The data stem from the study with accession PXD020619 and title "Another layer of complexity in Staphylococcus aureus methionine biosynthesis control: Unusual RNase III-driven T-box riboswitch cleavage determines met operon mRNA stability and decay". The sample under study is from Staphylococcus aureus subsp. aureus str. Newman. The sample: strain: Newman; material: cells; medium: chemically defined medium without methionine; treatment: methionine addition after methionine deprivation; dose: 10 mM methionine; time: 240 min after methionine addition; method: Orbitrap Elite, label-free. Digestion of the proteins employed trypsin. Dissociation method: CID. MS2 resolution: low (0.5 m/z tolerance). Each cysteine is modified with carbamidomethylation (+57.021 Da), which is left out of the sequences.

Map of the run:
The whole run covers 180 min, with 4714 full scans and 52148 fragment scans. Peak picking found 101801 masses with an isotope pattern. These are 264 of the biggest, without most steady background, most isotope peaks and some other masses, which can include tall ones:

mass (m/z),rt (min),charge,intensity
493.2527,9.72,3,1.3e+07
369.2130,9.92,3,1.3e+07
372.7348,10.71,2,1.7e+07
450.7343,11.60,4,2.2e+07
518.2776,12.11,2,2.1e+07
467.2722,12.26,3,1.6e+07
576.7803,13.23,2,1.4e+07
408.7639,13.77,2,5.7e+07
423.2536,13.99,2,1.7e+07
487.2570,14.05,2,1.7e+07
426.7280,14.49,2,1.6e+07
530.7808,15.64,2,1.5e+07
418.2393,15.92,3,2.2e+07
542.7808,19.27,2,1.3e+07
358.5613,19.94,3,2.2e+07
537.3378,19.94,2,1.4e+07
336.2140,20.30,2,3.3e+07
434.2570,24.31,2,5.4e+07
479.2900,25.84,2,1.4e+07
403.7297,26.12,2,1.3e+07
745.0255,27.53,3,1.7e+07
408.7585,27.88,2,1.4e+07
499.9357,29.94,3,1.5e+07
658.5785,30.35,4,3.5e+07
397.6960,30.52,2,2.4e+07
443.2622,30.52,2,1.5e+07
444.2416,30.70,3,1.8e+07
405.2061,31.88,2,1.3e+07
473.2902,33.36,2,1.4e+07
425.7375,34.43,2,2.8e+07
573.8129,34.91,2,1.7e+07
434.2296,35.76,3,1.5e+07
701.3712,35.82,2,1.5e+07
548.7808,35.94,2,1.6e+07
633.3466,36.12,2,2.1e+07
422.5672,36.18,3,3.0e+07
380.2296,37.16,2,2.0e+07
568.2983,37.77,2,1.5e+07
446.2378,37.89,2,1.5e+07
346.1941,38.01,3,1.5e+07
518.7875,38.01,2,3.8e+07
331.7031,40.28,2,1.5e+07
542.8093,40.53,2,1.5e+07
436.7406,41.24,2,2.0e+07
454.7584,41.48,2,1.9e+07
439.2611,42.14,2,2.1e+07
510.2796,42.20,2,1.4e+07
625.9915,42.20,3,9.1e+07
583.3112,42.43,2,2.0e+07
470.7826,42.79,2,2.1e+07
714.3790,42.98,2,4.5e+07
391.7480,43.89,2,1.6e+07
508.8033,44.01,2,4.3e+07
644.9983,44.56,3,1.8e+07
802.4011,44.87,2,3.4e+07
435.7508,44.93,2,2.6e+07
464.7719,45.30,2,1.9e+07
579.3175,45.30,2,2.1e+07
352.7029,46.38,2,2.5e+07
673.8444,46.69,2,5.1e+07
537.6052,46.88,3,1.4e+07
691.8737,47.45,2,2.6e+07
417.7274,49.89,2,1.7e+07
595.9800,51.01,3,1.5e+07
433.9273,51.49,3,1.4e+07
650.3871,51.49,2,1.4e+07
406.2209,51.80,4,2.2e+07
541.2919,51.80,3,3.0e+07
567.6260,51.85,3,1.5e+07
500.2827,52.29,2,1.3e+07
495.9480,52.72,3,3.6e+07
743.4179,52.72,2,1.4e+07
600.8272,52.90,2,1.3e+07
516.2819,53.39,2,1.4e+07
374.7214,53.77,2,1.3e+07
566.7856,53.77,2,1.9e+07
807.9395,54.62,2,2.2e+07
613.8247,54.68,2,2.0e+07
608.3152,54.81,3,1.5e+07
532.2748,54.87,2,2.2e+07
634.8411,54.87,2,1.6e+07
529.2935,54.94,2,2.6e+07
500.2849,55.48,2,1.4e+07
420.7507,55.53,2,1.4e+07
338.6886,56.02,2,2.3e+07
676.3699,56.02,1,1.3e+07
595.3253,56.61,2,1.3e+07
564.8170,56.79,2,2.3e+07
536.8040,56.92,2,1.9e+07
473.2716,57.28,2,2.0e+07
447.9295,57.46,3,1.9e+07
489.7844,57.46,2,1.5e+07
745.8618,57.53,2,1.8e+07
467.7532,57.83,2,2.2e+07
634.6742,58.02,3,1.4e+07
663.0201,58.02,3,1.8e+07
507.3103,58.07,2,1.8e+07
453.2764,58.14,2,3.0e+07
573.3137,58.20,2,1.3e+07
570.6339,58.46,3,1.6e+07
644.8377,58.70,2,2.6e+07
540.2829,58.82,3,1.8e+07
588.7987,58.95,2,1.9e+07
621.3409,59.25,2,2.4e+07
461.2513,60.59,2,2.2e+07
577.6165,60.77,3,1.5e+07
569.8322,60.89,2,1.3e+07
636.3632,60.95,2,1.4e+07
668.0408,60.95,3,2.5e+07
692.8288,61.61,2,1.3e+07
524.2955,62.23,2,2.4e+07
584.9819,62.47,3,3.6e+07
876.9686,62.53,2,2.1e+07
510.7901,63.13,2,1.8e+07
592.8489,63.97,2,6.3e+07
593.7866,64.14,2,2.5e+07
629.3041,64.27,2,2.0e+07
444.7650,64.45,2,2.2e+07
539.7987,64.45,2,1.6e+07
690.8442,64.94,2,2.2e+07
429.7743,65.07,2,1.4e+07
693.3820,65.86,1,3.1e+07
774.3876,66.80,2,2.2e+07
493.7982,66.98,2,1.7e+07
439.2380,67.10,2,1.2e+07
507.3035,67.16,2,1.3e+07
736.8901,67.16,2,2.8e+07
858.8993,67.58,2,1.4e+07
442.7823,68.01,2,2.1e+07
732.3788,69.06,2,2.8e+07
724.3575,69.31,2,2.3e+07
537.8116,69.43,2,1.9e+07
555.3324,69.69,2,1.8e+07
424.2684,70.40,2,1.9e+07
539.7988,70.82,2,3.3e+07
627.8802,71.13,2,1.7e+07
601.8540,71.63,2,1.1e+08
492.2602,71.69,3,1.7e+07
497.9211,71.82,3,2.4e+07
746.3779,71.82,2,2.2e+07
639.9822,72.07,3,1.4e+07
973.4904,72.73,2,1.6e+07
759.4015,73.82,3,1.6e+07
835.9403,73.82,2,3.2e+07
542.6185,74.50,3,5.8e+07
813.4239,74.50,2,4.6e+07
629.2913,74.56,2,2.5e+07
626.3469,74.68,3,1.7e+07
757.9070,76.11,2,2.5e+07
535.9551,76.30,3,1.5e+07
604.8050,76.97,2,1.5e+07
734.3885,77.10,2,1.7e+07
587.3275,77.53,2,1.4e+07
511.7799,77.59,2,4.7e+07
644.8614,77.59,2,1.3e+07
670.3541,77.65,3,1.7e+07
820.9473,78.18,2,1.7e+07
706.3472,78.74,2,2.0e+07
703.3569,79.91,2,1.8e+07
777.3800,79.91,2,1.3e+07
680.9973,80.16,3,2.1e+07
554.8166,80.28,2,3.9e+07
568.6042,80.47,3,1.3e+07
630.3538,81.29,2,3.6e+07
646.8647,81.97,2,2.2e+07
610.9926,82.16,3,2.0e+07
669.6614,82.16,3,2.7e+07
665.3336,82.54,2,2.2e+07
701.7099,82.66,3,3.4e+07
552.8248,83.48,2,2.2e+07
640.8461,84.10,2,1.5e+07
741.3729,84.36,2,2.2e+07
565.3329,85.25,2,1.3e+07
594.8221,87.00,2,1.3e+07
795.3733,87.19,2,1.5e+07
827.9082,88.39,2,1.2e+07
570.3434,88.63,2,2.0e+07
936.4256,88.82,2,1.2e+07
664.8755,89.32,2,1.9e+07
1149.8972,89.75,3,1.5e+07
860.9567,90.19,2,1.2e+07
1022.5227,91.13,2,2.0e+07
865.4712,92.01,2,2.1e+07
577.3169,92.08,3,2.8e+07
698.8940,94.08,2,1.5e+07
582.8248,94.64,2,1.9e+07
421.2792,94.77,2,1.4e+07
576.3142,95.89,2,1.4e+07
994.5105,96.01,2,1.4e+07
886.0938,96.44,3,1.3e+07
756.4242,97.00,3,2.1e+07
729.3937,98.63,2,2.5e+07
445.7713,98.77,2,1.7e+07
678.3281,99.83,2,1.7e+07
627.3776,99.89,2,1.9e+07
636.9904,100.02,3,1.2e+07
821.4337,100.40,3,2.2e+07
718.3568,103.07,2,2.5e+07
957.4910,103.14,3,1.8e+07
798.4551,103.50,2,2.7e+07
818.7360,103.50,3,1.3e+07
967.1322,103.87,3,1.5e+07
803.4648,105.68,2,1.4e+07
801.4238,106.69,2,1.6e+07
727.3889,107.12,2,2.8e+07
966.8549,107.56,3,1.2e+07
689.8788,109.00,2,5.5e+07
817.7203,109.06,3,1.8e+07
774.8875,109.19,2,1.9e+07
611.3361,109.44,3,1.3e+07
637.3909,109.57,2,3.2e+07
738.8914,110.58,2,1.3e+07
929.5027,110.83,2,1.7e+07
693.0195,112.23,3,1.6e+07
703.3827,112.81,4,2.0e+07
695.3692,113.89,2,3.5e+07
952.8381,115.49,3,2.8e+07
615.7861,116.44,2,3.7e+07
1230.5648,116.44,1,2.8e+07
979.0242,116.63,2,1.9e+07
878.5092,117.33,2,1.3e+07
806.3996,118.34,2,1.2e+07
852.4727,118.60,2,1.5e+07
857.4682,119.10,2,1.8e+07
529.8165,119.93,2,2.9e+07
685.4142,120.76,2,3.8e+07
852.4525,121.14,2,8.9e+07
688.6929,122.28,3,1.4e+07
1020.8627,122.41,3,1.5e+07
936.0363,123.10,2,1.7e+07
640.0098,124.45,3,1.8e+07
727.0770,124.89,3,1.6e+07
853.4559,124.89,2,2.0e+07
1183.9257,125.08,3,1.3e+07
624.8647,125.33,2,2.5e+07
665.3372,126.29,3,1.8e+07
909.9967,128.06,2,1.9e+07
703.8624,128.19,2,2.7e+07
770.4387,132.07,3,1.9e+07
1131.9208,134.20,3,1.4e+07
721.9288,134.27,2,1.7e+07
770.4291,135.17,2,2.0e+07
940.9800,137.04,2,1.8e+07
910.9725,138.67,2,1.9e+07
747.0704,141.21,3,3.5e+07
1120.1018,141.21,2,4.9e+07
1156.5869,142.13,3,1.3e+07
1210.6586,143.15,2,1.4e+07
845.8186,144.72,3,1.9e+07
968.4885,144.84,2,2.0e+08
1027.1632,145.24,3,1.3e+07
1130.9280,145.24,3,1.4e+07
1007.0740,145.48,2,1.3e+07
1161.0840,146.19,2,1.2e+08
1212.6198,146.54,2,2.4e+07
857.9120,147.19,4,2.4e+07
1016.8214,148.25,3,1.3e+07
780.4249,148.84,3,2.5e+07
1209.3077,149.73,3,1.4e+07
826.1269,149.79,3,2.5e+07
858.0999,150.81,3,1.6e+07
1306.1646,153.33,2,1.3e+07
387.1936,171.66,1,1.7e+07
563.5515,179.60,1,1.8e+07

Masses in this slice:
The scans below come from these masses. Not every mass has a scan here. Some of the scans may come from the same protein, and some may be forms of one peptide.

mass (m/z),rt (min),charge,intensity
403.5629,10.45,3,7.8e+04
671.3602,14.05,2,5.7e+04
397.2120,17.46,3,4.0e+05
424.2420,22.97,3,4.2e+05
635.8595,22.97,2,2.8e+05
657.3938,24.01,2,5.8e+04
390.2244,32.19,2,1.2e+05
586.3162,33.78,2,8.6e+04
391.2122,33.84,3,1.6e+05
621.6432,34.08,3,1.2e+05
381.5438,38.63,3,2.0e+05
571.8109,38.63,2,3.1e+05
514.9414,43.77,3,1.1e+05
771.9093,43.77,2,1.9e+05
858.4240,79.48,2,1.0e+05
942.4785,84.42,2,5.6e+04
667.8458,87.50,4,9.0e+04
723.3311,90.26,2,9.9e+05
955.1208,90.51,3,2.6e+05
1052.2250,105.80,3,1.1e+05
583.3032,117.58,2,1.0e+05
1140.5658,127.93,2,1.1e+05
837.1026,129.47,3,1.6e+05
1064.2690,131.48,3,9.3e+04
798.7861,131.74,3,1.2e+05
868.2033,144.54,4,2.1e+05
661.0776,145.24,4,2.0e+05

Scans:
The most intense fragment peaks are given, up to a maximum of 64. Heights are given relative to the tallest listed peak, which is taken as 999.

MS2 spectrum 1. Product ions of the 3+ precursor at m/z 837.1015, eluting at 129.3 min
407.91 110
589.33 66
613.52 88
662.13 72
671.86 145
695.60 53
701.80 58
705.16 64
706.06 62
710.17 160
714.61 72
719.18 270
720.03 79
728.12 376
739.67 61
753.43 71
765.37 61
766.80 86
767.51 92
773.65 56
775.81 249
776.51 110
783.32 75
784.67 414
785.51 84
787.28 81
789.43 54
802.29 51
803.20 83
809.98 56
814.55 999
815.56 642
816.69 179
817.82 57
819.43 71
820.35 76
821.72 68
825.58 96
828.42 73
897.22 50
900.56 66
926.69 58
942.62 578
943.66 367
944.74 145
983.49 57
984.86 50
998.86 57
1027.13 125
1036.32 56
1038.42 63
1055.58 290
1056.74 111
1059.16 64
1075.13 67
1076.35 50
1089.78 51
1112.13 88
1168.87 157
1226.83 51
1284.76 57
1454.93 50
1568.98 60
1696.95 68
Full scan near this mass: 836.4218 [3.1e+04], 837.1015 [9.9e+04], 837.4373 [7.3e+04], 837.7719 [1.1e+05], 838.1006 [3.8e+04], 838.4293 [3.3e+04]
Fragment matches: 407.91 is y7²⁺; 589.33 is y5; 613.52 is y11²⁺; 695.60 is b6; 719.18 is b13-H2O²⁺; 728.12 is b13²⁺; 775.81 is b14-H2O²⁺ or b14-NH3²⁺; 784.67 is b14²⁺; 814.55 is y7; 815.56 is y7 M+1; 897.22 is b16²⁺; 942.62 is y8; 943.66 is y8 M+1; 983.49 is b8; 1168.87 is y10; 1284.76 is b11; 1454.93 is b13
Putative peptide: DIHESICQSTLGLLQPQMGLLR (confidence 0.99)

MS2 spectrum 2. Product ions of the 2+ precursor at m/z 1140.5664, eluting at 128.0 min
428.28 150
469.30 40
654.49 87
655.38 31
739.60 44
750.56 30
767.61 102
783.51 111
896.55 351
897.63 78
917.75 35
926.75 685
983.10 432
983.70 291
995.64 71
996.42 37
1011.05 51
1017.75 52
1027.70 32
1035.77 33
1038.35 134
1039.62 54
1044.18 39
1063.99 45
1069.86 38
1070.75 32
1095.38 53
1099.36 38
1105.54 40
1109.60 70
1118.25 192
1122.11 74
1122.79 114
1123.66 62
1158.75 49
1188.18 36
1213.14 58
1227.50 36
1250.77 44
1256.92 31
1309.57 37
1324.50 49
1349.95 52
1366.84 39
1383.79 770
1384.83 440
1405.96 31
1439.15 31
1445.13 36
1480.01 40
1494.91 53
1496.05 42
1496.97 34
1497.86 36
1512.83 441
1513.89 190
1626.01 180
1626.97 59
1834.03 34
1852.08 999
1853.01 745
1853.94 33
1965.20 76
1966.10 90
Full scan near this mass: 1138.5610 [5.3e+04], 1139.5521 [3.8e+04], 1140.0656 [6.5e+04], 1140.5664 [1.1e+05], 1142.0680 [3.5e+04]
Fragment matches: 654.49 is y5; 750.56 is b6-H2O; 783.51 is y6; 896.55 is y7; 897.63 is b7; 926.75 is y15²⁺; 983.10 is y16²⁺; 995.64 is y8; 1122.79 is b9; 1123.66 is b9 M+1; 1158.75 is y9; 1383.79 is y11; 1480.01 is b12-H2O; 1494.91 is y12-H2O; 1496.05 is y12-H2O M+1; 1497.86 is b12; 1512.83 is y12; 1513.89 is y12 M+1; 1626.01 is y13; 1626.97 is b13; 1834.03 is y15-H2O; 1852.08 is y15; 1853.01 is y15 M+1; 1965.20 is y16; 1966.10 is y16 M+1
Putative peptide: WQ[+0.9840]IPEIEPQYVLEYQESK (confidence 0.65) / WQIPEIEPQYVLEYQESK picked at isotope +1 (confidence 0.25)
A deamidated peptide is hard to tell from a heavier isotope of the unmodified one.

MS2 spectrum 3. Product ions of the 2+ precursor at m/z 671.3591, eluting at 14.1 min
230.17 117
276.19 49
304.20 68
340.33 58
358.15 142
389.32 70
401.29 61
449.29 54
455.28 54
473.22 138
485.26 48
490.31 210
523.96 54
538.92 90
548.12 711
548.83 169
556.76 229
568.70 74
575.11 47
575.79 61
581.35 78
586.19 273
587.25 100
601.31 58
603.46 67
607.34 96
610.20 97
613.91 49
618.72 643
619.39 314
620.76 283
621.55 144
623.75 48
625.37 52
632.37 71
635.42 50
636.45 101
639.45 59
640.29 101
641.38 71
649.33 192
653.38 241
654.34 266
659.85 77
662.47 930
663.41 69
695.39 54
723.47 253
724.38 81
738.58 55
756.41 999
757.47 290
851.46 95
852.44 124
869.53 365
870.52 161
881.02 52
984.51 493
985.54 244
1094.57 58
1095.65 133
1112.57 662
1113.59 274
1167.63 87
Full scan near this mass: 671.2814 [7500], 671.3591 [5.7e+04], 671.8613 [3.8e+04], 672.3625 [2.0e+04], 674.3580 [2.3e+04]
Fragment matches: 230.17 is b2; 276.19 is y2; 340.33 is b3-H2O; 358.15 is b3; 389.32 is y3; 455.28 is b4-H2O; 473.22 is b4; 490.31 is y4; 556.76 is y9²⁺; 586.19 is b5; 587.25 is b5 M+1; 601.31 is y5-H2O; 619.39 is y5; 620.76 is y10²⁺; 662.47 is p-H2O²⁺; 695.39 is a6; 723.47 is b6; 724.38 is b6 M+1; 756.41 is y6; 757.47 is y6 M+1; 851.46 is y7-H2O; 852.44 is b7; 869.53 is y7; 870.52 is y7 M+1; 984.51 is y8; 985.54 is y8 M+1; 1094.57 is y9-H2O; 1095.65 is y9-NH3; 1112.57 is y9; 1113.59 is y9 M+1; 1167.63 is b10
Putative peptide: TKQDIHETLTR (confidence 0.99)

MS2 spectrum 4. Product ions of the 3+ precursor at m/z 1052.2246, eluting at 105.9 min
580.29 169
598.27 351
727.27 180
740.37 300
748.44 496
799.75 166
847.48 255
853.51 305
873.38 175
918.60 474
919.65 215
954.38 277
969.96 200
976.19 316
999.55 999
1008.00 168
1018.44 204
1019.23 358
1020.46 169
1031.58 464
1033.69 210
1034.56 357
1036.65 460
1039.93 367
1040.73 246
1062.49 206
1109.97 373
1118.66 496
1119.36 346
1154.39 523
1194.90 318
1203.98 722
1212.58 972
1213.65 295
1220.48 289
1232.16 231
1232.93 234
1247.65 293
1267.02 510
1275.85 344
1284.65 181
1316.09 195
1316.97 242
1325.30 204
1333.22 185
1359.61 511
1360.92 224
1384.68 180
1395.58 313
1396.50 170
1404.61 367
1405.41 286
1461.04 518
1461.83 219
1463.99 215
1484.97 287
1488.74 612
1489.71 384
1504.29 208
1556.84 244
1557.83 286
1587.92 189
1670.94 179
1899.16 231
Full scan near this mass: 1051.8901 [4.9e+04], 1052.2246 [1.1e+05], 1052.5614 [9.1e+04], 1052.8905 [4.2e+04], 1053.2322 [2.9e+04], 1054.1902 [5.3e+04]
Fragment matches: 748.44 is y8; 799.75 is y17²⁺; 847.48 is y9; 918.60 is y10; 919.65 is y10 M+1; 954.38 is y20²⁺; 976.19 is y29³⁺; 1031.58 is y11; 1062.49 is b20²⁺; 1118.66 is y12; 1154.39 is b22²⁺; 1203.98 is b23²⁺; 1232.16 is b24²⁺; 1247.65 is b11; 1275.85 is b25²⁺; 1284.65 is y25²⁺; 1325.30 is b26²⁺; 1384.68 is y27²⁺; 1404.61 is b28²⁺; 1461.04 is b29²⁺; 1484.97 is y16; 1556.84 is b14; 1557.83 is b14 M+1; 1899.16 is b18
Putative peptide: EVSASIENNRFPLVLGGDHSIAVGSVSAISK picked at isotope +1 (confidence 0.45) / EVSASIENN[+0.9840]RFPLVLGGDHSIAVGSVSAISK (confidence 0.25) / EVSASIEN[+0.9840]NRFPLVLGGDHSIAVGSVSAISK (confidence 0.25)
A deamidated peptide is hard to tell from a heavier isotope of the unmodified one.

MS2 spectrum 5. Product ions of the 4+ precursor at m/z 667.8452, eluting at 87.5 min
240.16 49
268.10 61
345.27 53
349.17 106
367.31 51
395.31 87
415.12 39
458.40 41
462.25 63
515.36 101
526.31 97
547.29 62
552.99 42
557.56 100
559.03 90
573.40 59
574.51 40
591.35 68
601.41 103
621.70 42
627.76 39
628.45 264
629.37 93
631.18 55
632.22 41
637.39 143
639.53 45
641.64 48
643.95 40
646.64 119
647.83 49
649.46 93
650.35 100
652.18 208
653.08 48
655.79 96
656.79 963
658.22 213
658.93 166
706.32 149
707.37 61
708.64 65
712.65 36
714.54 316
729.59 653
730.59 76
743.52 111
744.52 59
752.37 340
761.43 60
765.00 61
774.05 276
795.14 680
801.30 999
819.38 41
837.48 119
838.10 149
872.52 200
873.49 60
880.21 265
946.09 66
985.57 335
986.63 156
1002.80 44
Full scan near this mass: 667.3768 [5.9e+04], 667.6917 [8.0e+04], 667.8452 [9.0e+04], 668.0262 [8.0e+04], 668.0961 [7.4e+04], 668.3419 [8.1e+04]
Fragment matches: no ion series assigned
Putative peptide: no peptide assigned

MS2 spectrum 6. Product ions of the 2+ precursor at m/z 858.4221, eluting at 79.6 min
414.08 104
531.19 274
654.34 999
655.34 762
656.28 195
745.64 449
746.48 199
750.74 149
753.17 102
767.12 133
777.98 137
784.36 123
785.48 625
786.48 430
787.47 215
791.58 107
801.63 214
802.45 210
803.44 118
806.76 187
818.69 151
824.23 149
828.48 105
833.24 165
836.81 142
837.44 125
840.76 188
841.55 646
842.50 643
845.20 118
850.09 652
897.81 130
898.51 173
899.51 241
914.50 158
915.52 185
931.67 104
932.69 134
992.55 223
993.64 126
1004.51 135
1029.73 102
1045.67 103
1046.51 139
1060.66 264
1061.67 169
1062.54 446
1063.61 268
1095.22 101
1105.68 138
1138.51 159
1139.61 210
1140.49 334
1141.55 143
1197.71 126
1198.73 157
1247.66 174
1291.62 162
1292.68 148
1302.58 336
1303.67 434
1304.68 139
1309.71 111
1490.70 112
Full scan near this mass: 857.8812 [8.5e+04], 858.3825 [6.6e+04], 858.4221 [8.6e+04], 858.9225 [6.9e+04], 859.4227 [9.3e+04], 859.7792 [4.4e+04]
Fragment matches: 654.34 is y5; 785.48 is y6; 801.63 is y13²⁺; 898.51 is y7; 914.50 is b8-NH3; 931.67 is b8; 1062.54 is b9; 1063.61 is b9 M+1
Putative peptide: NILENAYIMPHNMR (confidence 0.90)

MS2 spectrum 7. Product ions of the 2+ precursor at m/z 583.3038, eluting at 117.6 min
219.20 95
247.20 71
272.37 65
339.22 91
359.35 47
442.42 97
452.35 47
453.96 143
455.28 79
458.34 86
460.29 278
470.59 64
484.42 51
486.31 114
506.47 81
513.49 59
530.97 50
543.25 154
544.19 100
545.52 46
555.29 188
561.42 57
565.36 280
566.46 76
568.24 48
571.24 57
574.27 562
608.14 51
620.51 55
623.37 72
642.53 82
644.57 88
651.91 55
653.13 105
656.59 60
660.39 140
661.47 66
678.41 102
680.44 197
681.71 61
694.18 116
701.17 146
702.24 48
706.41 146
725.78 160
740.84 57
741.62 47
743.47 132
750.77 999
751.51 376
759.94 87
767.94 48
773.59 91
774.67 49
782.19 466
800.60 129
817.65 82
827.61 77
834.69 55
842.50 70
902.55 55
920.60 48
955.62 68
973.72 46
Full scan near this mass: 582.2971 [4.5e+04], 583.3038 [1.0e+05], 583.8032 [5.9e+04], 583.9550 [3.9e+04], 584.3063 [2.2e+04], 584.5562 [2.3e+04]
Fragment matches: 339.22 is b3; 359.35 is y3; 442.42 is y4-H2O; 458.34 is a4; 460.29 is y4; 486.31 is b4; 543.25 is b5; 574.27 is p-H2O²⁺; 623.37 is y5; 678.41 is a6; 680.44 is y6; 706.41 is b6; 827.61 is y7; 902.55 is b8-H2O; 920.60 is b8
Putative peptide: [-17.0265]-QNLFGYTLAR (confidence 0.99)

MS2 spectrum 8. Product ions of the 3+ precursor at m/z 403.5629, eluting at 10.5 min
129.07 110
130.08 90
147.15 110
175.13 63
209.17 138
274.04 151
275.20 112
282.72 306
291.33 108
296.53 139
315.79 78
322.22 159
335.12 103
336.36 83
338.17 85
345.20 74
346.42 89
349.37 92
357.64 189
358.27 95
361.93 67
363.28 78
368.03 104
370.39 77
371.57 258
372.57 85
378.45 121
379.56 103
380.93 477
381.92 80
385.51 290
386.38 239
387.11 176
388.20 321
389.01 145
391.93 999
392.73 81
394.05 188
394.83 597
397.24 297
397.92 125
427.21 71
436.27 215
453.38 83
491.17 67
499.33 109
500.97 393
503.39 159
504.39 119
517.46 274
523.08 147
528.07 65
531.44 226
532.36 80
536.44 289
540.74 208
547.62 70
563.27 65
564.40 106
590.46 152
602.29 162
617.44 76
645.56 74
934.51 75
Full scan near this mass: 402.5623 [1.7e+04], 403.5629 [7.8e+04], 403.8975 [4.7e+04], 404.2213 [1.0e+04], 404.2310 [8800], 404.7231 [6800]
Fragment matches: 147.15 is y1; 209.17 is b2; 282.72 is b5²⁺; 322.22 is b3; 370.39 is y3-H2O; 387.11 is y6²⁺; 388.20 is y3; 397.92 is p-H2O³⁺; 436.27 is b4; 499.33 is y4-H2O; 500.97 is y8²⁺; 517.46 is y4; 536.44 is y9²⁺; 564.40 is b5; 645.56 is y5; 934.51 is b8
Putative peptide: HAINQQELKK (confidence 0.99)

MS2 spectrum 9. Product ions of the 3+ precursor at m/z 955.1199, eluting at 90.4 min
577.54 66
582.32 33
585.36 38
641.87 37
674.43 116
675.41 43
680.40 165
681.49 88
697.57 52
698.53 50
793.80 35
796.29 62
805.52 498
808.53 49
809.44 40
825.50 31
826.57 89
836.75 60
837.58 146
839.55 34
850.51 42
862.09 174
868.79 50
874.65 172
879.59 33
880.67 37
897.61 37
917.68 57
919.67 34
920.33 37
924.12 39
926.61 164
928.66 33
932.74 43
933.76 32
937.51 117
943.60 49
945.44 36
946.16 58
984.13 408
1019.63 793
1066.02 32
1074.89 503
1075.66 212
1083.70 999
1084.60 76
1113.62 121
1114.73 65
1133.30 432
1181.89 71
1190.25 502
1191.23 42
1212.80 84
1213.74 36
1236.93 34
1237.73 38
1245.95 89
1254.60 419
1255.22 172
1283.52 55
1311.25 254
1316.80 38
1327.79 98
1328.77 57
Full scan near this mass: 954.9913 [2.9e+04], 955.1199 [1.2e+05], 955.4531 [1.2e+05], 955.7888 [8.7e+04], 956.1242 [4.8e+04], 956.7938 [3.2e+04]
Fragment matches: 582.32 is b5-NH3; 680.40 is b6-H2O or y17³⁺; 805.52 is y13²⁺; 826.57 is b7; 862.09 is y14²⁺; 874.65 is y22³⁺; 897.61 is b8; 926.61 is y15²⁺; 984.13 is y16²⁺; 1019.63 is y17²⁺; 1083.70 is y18²⁺; 1113.62 is a10; 1133.30 is y19²⁺; 1190.25 is y20²⁺; 1254.60 is b11 or y21²⁺; 1311.25 is y22²⁺
Putative peptide: EIIENVQADELPTEESDDLKEYQR (confidence 0.99)

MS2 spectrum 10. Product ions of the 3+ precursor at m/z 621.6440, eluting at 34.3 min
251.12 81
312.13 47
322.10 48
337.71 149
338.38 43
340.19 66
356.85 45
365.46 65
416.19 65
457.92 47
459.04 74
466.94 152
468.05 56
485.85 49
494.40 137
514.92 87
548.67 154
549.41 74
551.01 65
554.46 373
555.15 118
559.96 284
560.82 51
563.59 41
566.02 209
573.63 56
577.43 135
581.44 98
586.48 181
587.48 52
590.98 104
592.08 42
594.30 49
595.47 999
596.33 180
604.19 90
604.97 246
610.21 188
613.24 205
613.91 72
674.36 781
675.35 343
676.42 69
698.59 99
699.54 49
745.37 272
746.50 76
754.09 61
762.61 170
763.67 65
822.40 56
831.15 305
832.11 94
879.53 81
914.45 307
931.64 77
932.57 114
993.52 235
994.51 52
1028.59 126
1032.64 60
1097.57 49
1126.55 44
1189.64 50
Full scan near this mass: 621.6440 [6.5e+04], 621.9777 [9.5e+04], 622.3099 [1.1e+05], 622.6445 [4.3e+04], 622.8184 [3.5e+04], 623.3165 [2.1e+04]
Fragment matches: 312.13 is a3; 322.10 is b3-H2O; 337.71 is y6²⁺; 340.19 is b3; 416.19 is b7²⁺; 466.94 is b8²⁺; 554.46 is y14³⁺; 559.96 is b9²⁺; 577.43 is y5; 581.44 is y10²⁺; 586.48 is b10-H2O²⁺; 595.47 is b10²⁺; 674.36 is y6; 675.35 is y6 M+1; 698.59 is y12²⁺; 745.37 is y7; 746.50 is y7 M+1; 762.61 is y13²⁺; 831.15 is y14²⁺; 914.45 is b8-H2O or y8-NH3; 931.64 is y8; 932.57 is b8; 1032.64 is y9; 1189.64 is b10
Putative peptide: AMHKPHETWAPSLAMR (confidence 0.99)

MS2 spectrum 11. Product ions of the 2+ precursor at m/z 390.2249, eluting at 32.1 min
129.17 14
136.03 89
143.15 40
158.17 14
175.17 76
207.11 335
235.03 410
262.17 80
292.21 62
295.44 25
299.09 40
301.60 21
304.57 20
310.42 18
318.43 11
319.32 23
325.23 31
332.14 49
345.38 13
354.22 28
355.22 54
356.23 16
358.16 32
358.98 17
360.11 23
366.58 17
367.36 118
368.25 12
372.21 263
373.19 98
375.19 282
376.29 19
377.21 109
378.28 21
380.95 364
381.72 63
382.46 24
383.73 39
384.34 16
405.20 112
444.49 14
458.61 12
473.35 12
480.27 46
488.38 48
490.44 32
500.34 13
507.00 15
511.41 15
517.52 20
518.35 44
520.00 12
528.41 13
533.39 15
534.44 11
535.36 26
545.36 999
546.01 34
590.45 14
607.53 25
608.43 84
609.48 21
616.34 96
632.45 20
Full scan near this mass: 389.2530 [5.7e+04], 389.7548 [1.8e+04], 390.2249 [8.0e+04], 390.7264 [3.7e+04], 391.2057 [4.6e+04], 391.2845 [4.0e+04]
Fragment matches: 175.17 is y1; 207.11 is a2; 235.03 is b2; 262.17 is y2; 292.21 is b3; 375.19 is y3; 376.29 is y3 M+1; 377.21 is a4; 380.95 is p-H2O²⁺; 405.20 is b4; 488.38 is y4; 518.35 is b5; 545.36 is y5; 616.34 is y6
Putative peptide: YAGLISR (confidence 0.99)

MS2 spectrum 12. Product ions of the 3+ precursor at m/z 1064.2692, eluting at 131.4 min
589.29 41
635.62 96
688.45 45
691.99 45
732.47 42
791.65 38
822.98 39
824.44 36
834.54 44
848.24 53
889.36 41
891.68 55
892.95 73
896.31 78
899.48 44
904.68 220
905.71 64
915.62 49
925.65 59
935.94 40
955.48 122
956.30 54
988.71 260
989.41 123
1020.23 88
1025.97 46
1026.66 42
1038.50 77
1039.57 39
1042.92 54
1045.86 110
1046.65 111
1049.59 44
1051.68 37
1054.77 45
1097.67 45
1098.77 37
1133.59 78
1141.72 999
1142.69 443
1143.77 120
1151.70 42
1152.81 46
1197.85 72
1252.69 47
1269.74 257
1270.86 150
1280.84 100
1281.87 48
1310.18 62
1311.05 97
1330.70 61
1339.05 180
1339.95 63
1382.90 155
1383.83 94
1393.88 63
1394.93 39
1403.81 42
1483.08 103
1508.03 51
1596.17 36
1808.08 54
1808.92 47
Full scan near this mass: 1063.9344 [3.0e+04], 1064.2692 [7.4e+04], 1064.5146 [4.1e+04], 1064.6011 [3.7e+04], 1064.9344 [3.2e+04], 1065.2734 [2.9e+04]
Fragment matches: 589.29 is y5; 635.62 is y11²⁺; 688.45 is y6; 691.99 is y12²⁺; 904.68 is b17²⁺; 915.62 is y8; 925.65 is b9; 955.48 is y17²⁺; 988.71 is y27³⁺; 1020.23 is y18²⁺; 1038.50 is b10; 1039.57 is b10 M+1; 1141.72 is y10; 1142.69 is y10 M+1; 1151.70 is b11; 1197.85 is y21²⁺; 1269.74 is y11; 1270.86 is y11 M+1; 1280.84 is b12; 1281.87 is b12 M+1; 1339.05 is y24²⁺; 1382.90 is y12; 1383.83 is y12 M+1; 1393.88 is b13; 1394.93 is b13 M+1; 1508.03 is b14; 1596.17 is y14; 1808.08 is b17; 1808.92 is b17 M+1
Putative peptide: ILTGEGPKELLELNSNVIKPENIVLIGMR picked at isotope +1 (confidence 0.70) / ILTGEGPKELLELN[+0.9840]SNVIKPENIVLIGMR (confidence 0.15) / ILTGEGPKELLELNSN[+0.9840]VIKPENIVLIGMR (confidence 0.10)
A deamidated peptide is hard to tell from a heavier isotope of the unmodified one.

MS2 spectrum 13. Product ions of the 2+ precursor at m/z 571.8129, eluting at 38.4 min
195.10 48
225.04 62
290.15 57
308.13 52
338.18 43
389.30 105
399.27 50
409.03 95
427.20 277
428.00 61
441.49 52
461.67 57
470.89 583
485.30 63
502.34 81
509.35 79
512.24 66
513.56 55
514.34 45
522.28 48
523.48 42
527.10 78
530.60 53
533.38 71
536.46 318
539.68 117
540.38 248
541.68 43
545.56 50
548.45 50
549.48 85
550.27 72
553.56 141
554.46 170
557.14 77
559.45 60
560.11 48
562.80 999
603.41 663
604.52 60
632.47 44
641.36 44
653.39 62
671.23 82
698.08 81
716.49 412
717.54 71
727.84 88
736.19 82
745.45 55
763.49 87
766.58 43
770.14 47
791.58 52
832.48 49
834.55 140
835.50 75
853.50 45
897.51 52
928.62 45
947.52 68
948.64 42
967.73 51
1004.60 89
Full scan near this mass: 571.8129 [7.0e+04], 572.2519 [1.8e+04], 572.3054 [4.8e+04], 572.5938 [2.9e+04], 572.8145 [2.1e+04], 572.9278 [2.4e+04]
Fragment matches: 290.15 is b3; 389.30 is y3; 399.27 is a4; 409.03 is b4-H2O; 427.20 is b4; 428.00 is b4 M+1; 470.89 is y8²⁺; 485.30 is y4-NH3; 502.34 is y4; 512.24 is a5; 522.28 is b5-H2O; 540.38 is b5; 562.80 is p-H2O²⁺; 603.41 is y5; 604.52 is y5 M+1; 641.36 is b6; 716.49 is y6; 717.54 is y6 M+1; 853.50 is y7
Putative peptide: SDSHITILTR (confidence 0.99)

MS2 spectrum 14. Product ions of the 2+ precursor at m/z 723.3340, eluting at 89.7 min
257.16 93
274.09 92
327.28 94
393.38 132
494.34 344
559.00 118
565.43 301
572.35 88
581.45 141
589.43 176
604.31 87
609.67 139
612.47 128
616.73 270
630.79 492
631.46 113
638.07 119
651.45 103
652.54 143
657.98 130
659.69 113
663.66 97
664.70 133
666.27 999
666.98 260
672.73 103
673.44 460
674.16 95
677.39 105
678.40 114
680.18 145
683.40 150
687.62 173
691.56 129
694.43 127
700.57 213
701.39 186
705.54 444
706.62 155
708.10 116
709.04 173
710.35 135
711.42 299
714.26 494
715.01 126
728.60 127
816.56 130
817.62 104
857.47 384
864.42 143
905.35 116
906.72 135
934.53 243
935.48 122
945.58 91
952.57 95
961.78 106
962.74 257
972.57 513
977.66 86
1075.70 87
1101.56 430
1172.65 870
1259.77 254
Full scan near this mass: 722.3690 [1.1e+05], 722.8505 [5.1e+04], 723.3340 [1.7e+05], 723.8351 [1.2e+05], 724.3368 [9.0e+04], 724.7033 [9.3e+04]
Fragment matches: 274.09 is b2; 327.28 is b3-H2O; 393.38 is y3; 494.34 is y4; 565.43 is y5; 589.43 is b5; 630.79 is y11²⁺; 711.42 is y6-NH3; 714.26 is p-H2O²⁺; 728.60 is y6; 857.47 is y7; 934.53 is b8-H2O; 935.48 is b8-H2O M+1; 952.57 is b8; 972.57 is y8; 1101.56 is y9; 1172.65 is y10; 1259.77 is y11
Putative peptide: WSAEDEYATFVK (confidence 0.99)

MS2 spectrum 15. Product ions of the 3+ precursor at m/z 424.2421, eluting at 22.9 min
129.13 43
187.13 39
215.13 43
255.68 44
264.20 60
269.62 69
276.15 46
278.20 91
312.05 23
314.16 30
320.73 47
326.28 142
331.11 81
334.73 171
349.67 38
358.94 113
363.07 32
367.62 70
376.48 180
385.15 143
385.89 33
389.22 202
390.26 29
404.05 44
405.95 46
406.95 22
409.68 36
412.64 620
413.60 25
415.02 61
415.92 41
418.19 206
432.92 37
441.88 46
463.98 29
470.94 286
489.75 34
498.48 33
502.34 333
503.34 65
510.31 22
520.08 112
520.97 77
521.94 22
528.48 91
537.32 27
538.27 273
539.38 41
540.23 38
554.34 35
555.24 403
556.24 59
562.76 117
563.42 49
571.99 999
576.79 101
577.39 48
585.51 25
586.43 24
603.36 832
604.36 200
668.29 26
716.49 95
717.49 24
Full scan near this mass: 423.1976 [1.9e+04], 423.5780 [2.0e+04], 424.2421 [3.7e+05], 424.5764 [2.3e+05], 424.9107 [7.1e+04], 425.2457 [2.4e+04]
Relative to scan 13, the neutral mass is about 128.09 Da heavier. Recurring here: that scan's y3, y4, y5, y6 and y8²⁺. Moved by the same mass: scan 13's b3 to 418.19 (b4 here), b4 to 555.24 (b5 here), b5 to 668.29 (b6 here).
Fragment matches: 276.15 is y2; 278.20 is b5²⁺; 331.11 is b3; 334.73 is b6²⁺; 358.94 is y6²⁺; 385.15 is b7²⁺; 389.22 is y3; 390.26 is y3 M+1; 418.19 is b4; 470.94 is y8²⁺; 502.34 is y4; 503.34 is y4 M+1; 528.48 is y9²⁺; 555.24 is b5; 556.24 is b5 M+1; 562.76 is y10-H2O²⁺; 571.99 is y10²⁺; 603.36 is y5; 604.36 is y5 M+1; 668.29 is b6; 716.49 is y6; 717.49 is y6 M+1
Putative peptide: KSDSHITILTR (confidence 0.99)

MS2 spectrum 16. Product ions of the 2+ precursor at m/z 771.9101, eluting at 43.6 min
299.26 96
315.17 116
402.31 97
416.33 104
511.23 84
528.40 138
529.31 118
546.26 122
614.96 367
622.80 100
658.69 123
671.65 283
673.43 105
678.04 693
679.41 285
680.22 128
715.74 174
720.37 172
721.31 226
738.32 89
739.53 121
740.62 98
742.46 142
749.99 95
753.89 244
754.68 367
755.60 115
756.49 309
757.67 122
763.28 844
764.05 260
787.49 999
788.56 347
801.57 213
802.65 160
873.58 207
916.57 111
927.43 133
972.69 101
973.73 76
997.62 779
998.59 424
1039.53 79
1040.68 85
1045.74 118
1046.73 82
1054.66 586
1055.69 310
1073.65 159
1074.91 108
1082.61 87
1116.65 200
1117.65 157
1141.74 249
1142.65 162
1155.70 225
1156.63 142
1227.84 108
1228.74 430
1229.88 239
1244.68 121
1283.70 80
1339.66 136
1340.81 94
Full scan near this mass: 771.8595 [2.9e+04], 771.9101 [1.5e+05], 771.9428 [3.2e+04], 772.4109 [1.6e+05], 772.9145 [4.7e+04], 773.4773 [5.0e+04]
Fragment matches: 299.26 is b3; 673.43 is y6; 679.41 is y12²⁺; 742.46 is b7; 763.28 is p-H2O²⁺; 801.57 is y7; 916.57 is y8; 927.43 is b9; 1040.68 is b10; 1045.74 is y9; 1046.73 is y9 M+1; 1116.65 is y10; 1117.65 is y10 M+1; 1155.70 is b11; 1156.63 is b11 M+1; 1244.68 is y11; 1283.70 is b12
Putative peptide: NALQAEDKGIDQLK (confidence 0.99)

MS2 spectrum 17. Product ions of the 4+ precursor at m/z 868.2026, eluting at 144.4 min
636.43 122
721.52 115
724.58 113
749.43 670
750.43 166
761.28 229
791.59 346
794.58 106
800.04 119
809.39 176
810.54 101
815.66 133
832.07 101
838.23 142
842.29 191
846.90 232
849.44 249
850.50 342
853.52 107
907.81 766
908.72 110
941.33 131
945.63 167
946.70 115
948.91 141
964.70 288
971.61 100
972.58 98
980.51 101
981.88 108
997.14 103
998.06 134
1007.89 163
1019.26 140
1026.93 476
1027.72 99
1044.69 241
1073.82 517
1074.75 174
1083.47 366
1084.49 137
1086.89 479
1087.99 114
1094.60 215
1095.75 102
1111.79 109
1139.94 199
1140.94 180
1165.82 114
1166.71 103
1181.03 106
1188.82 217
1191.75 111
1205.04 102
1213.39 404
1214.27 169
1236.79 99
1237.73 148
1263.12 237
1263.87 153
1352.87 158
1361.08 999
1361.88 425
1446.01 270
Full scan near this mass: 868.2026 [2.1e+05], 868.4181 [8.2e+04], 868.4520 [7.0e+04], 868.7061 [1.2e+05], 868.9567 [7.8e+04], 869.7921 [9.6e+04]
Fragment matches: 636.43 is b6; 749.43 is b7; 750.43 is b7 M+1; 791.59 is y13²⁺; 1026.93 is y17²⁺ or b10-H2O; 1044.69 is b10; 1073.82 is y9; 1074.75 is y9 M+1; 1083.47 is y18²⁺; 1188.82 is y10; 1191.75 is b11; 1361.08 is y23²⁺
Putative peptide: HINDVGIPVVFIIN[+0.9840]QIDKHQDDELSFSTFK (confidence 0.35) / HINDVGIPVVFIINQIDKHQ[+0.9840]DDELSFSTFK (confidence 0.25) / HINDVGIPVVFIINQIDKHQDDELSFSTFK picked at isotope +1 (confidence 0.20) / HINDVGIPVVFIINQ[+0.9840]IDKHQDDELSFSTFK (confidence 0.10)
A deamidated peptide is hard to tell from a heavier isotope of the unmodified one.

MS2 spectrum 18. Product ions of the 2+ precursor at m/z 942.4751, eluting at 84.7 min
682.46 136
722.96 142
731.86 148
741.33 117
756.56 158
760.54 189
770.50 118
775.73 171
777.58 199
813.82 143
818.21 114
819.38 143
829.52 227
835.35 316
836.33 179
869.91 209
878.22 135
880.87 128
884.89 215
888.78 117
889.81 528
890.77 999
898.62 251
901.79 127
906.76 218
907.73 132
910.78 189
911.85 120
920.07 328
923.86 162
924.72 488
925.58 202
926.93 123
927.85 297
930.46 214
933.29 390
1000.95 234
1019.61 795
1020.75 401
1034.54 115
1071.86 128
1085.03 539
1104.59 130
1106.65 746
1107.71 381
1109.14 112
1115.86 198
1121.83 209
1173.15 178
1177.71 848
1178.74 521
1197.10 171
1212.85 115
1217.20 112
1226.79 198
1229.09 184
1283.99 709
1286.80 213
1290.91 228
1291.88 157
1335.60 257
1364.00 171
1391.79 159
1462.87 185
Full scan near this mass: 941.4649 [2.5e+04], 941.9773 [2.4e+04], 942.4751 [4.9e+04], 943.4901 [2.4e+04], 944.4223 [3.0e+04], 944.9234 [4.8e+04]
Fragment matches: 760.54 is b7-H2O; 835.35 is y14²⁺; 933.29 is p-H2O²⁺; 1019.61 is y8; 1020.75 is y8 M+1; 1106.65 is y9; 1107.71 is y9 M+1; 1177.71 is y10; 1178.74 is y10 M+1; 1290.91 is y11; 1291.88 is y11 M+1; 1391.79 is y12
Putative peptide: TLYN[+0.9840]TLASPEFDDLKR (confidence 0.40)

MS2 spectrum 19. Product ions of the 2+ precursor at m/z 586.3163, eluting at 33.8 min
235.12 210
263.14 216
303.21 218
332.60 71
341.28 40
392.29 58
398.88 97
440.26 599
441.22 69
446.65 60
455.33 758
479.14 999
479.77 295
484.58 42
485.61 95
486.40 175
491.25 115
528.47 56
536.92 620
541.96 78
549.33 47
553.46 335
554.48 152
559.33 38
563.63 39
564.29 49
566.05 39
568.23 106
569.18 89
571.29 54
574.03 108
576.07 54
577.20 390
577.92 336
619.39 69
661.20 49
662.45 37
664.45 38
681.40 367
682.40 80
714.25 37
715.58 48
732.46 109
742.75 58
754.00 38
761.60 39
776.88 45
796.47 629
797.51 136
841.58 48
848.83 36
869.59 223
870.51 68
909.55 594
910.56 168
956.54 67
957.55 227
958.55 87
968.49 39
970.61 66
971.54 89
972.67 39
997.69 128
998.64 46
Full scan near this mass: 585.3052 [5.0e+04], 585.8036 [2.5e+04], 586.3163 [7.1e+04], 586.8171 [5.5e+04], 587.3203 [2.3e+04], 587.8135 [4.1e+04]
Fragment matches: 235.12 is a2; 263.14 is b2; 303.21 is y2; 341.28 is y5²⁺; 398.88 is y6²⁺; 440.26 is y3; 441.22 is y3 M+1; 455.33 is y7²⁺; 491.25 is b4; 536.92 is y8²⁺; 553.46 is y4; 554.48 is y4 M+1; 577.20 is p-H2O²⁺; 619.39 is b5; 664.45 is y5-NH3; 681.40 is y5; 682.40 is y5 M+1; 732.46 is b6; 796.47 is y6; 797.51 is y6 M+1; 869.59 is b7; 870.51 is b7 M+1; 909.55 is y7; 910.56 is y7 M+1; 997.69 is b8; 998.64 is b8 M+1
Putative peptide: VYLDQIHQR (confidence 0.99)

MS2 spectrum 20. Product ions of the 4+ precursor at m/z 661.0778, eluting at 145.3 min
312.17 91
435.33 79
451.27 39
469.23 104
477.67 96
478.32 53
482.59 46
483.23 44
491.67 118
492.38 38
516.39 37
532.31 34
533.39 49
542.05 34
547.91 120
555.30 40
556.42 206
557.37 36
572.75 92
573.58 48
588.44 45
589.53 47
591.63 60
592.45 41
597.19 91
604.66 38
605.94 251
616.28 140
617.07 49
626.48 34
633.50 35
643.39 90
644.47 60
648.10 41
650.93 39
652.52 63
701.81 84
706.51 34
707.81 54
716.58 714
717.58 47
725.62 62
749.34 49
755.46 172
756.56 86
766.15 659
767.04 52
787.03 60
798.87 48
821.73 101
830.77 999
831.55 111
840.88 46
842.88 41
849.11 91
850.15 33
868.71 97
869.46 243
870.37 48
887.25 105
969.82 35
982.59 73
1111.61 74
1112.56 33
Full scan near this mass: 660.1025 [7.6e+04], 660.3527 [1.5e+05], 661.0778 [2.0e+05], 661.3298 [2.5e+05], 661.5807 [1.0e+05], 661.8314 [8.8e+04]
Fragment matches: 312.17 is y2; 491.67 is y8²⁺ or b8²⁺; 555.30 is y4; 556.42 is b9²⁺; 605.94 is b10²⁺; 626.48 is b5; 716.58 is y12²⁺; 755.46 is y6; 756.56 is y6 M+1; 766.15 is y13²⁺; 830.77 is y14²⁺; 868.71 is y7; 869.46 is b7; 870.37 is b7 M+1; 887.25 is y15²⁺; 982.59 is b8; 1111.61 is b9; 1112.56 is b9 M+1
Putative peptide: FDHPENELEVLSSYLISLDQHR (confidence 0.90) / FDHPENELEVLSTYLVSLDQHR (confidence 0.10)
Different peptides fit this precursor.

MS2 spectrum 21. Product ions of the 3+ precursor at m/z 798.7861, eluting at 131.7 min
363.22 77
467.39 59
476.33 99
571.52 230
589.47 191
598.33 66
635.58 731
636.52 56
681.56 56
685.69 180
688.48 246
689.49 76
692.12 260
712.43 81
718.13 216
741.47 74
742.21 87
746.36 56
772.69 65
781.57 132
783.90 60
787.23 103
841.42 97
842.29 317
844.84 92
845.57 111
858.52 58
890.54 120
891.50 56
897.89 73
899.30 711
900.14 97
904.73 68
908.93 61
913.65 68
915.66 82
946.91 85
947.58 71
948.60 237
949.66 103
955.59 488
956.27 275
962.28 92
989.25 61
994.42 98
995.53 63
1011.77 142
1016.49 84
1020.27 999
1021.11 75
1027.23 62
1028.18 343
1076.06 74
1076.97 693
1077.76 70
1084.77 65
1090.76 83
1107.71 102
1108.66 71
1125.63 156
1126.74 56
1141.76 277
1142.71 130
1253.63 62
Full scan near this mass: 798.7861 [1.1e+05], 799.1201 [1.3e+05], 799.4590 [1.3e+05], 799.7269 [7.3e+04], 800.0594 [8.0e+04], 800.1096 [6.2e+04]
Fragment matches: 363.22 is y3; 467.39 is b4-H2O; 476.33 is y4; 571.52 is y10²⁺; 589.47 is y5; 598.33 is b5; 635.58 is y11²⁺; 688.48 is y6; 689.49 is y6 M+1; 692.12 is y12²⁺; 712.43 is b6; 741.47 is y13²⁺; 781.57 is b7-H2O; 842.29 is y15²⁺; 899.30 is y16²⁺; 913.65 is b8; 915.66 is y8; 955.59 is y17²⁺; 1016.49 is b18²⁺; 1020.27 is y18²⁺; 1076.97 is y19²⁺; 1107.71 is b10-H2O; 1125.63 is b10; 1126.74 is b10 M+1; 1141.76 is y10; 1142.71 is y10 M+1; 1253.63 is b11
Putative peptide: ELLELNSNVIKPENIVLIGMR (confidence 0.99)

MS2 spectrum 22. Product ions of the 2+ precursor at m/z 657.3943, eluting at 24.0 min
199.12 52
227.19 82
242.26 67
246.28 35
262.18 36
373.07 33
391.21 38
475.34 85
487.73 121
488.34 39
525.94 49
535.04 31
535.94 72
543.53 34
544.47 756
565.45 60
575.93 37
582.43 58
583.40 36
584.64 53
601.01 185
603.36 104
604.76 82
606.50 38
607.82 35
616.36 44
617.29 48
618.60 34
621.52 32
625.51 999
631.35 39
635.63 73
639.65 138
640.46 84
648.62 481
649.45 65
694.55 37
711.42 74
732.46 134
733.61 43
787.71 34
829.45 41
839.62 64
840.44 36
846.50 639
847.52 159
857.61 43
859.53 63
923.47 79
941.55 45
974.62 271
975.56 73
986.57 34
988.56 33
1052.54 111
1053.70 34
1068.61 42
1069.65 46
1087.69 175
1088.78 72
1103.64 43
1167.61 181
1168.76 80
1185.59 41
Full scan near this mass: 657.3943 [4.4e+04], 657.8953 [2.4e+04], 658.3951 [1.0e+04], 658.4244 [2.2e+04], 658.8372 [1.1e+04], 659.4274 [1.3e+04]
Fragment matches: 227.19 is b2; 246.28 is y2; 475.34 is y4; 487.73 is y8²⁺; 544.47 is y9²⁺; 565.45 is b5-NH3; 582.43 is b5; 601.01 is y10²⁺; 603.36 is y5; 648.62 is p-H2O²⁺; 694.55 is b6-NH3; 711.42 is b6; 732.46 is y6; 733.61 is y6 M+1; 829.45 is y7-NH3; 839.62 is b7; 840.44 is b7 M+1; 846.50 is y7; 847.52 is y7 M+1; 974.62 is y8; 975.56 is y8 M+1; 1068.61 is b9; 1069.65 is y9-H2O; 1087.69 is y9; 1088.78 is y9 M+1; 1167.61 is b10; 1168.76 is b10 M+1
Putative peptide: LLLKNEQTQVK (confidence 0.99)

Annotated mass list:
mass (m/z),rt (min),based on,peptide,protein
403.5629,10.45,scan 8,HAINQQELKK,Dynamin N-terminal domain-containing protein (A0A0H3KGG7)
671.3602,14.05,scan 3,TKQDIHETLTR,Dynamin N-terminal domain-containing protein (A0A0H3KGG7)
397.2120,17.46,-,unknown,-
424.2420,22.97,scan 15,KSDSHITILTR,SAV0769
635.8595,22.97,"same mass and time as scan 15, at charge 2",KSDSHITILTR,SAV0769
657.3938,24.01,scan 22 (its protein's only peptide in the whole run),LLLKNEQTQVK,"von Willebrand factor, type A (A0A0H3K8L3) (rests on one peptide)"
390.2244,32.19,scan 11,YAGLISR,arg
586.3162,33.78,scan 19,VYLDQIHQR,Dynamin N-terminal domain-containing protein (A0A0H3KGG7)
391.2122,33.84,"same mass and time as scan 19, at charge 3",VYLDQIHQR,Dynamin N-terminal domain-containing protein (A0A0H3KGG7)
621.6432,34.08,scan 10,AMHKPHETWAPSLAMR,SAV0769
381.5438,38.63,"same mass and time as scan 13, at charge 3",SDSHITILTR,SAV0769
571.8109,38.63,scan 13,SDSHITILTR,SAV0769
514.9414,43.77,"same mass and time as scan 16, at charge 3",NALQAEDKGIDQLK,Dynamin N-terminal domain-containing protein (A0A0H3KGG7)
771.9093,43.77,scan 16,NALQAEDKGIDQLK,Dynamin N-terminal domain-containing protein (A0A0H3KGG7)
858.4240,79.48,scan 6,NILENAYIMPHNMR,Dynamin N-terminal domain-containing protein (A0A0H3KGG7)
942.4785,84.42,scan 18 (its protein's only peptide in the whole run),TLYN[+0.9840]TLASPEFDDLKR (only a guess),"von Willebrand factor, type A (A0A0H3K8L3), if the peptide is right (rests on one peptide)"
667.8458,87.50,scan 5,unknown,-
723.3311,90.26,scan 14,WSAEDEYATFVK,Dynamin N-terminal domain-containing protein (A0A0H3KGG7)
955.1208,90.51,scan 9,EIIENVQADELPTEESDDLKEYQR,Dynamin N-terminal domain-containing protein (A0A0H3KGG7)
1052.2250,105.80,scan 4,EVSASIENNRFPLVLGGDHSIAVGSVSAISK picked at isotope +1 (uncertain),arg
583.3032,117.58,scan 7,[-17.0265]-QNLFGYTLAR,SAV0769
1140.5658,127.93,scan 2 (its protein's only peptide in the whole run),WQ[+0.9840]IPEIEPQYVLEYQESK (uncertain),"von Willebrand factor, type A (A0A0H3K8L3) (rests on one peptide)"
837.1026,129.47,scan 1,DIHESICQSTLGLLQPQMGLLR,Dynamin N-terminal domain-containing protein (A0A0H3KGG7)
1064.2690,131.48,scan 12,ILTGEGPKELLELNSNVIKPENIVLIGMR picked at isotope +1 (uncertain),arg
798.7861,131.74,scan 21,ELLELNSNVIKPENIVLIGMR,arg
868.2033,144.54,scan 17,HINDVGIPVVFIIN[+0.9840]QIDKHQDDELSFSTFK (uncertain),Dynamin N-terminal domain-containing protein (A0A0H3KGG7)
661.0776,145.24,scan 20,FDHPENELEVLSSYLISLDQHR,Dynamin N-terminal domain-containing protein (A0A0H3KGG7)

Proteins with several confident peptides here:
- Scans 1, 3, 6, 8, 9, 14, 16, 17, 19 and 20: 10 peptides of Dynamin N-terminal domain-containing protein (NWMN_1351, A0A0H3KGG7). These scans cover residues 181-210, 233-254, 330-343, 468-491, 574-584, 706-727, 846-859, 978-986 and 1068-1089 of its 1146 residues.
- Scans 2 and 22: 2 peptides of von Willebrand factor, type A (NWMN_1321, A0A0H3K8L3). These scans cover residues 27-37 and 355-372 of its 628 residues. Scan 18 may belong here too.
- Scans 4, 11, 12 and 21: 4 peptides of Arginase (arg, P60087). These scans cover residues 32-38, 85-115 and 149-177 of its 302 residues.
- Scans 7, 10, 13 and 15: 4 peptides of Epimerase family protein SAV0769 (SAV0769, Q99VK8). These scans cover residues 23-33 and 232-257 of its 300 residues.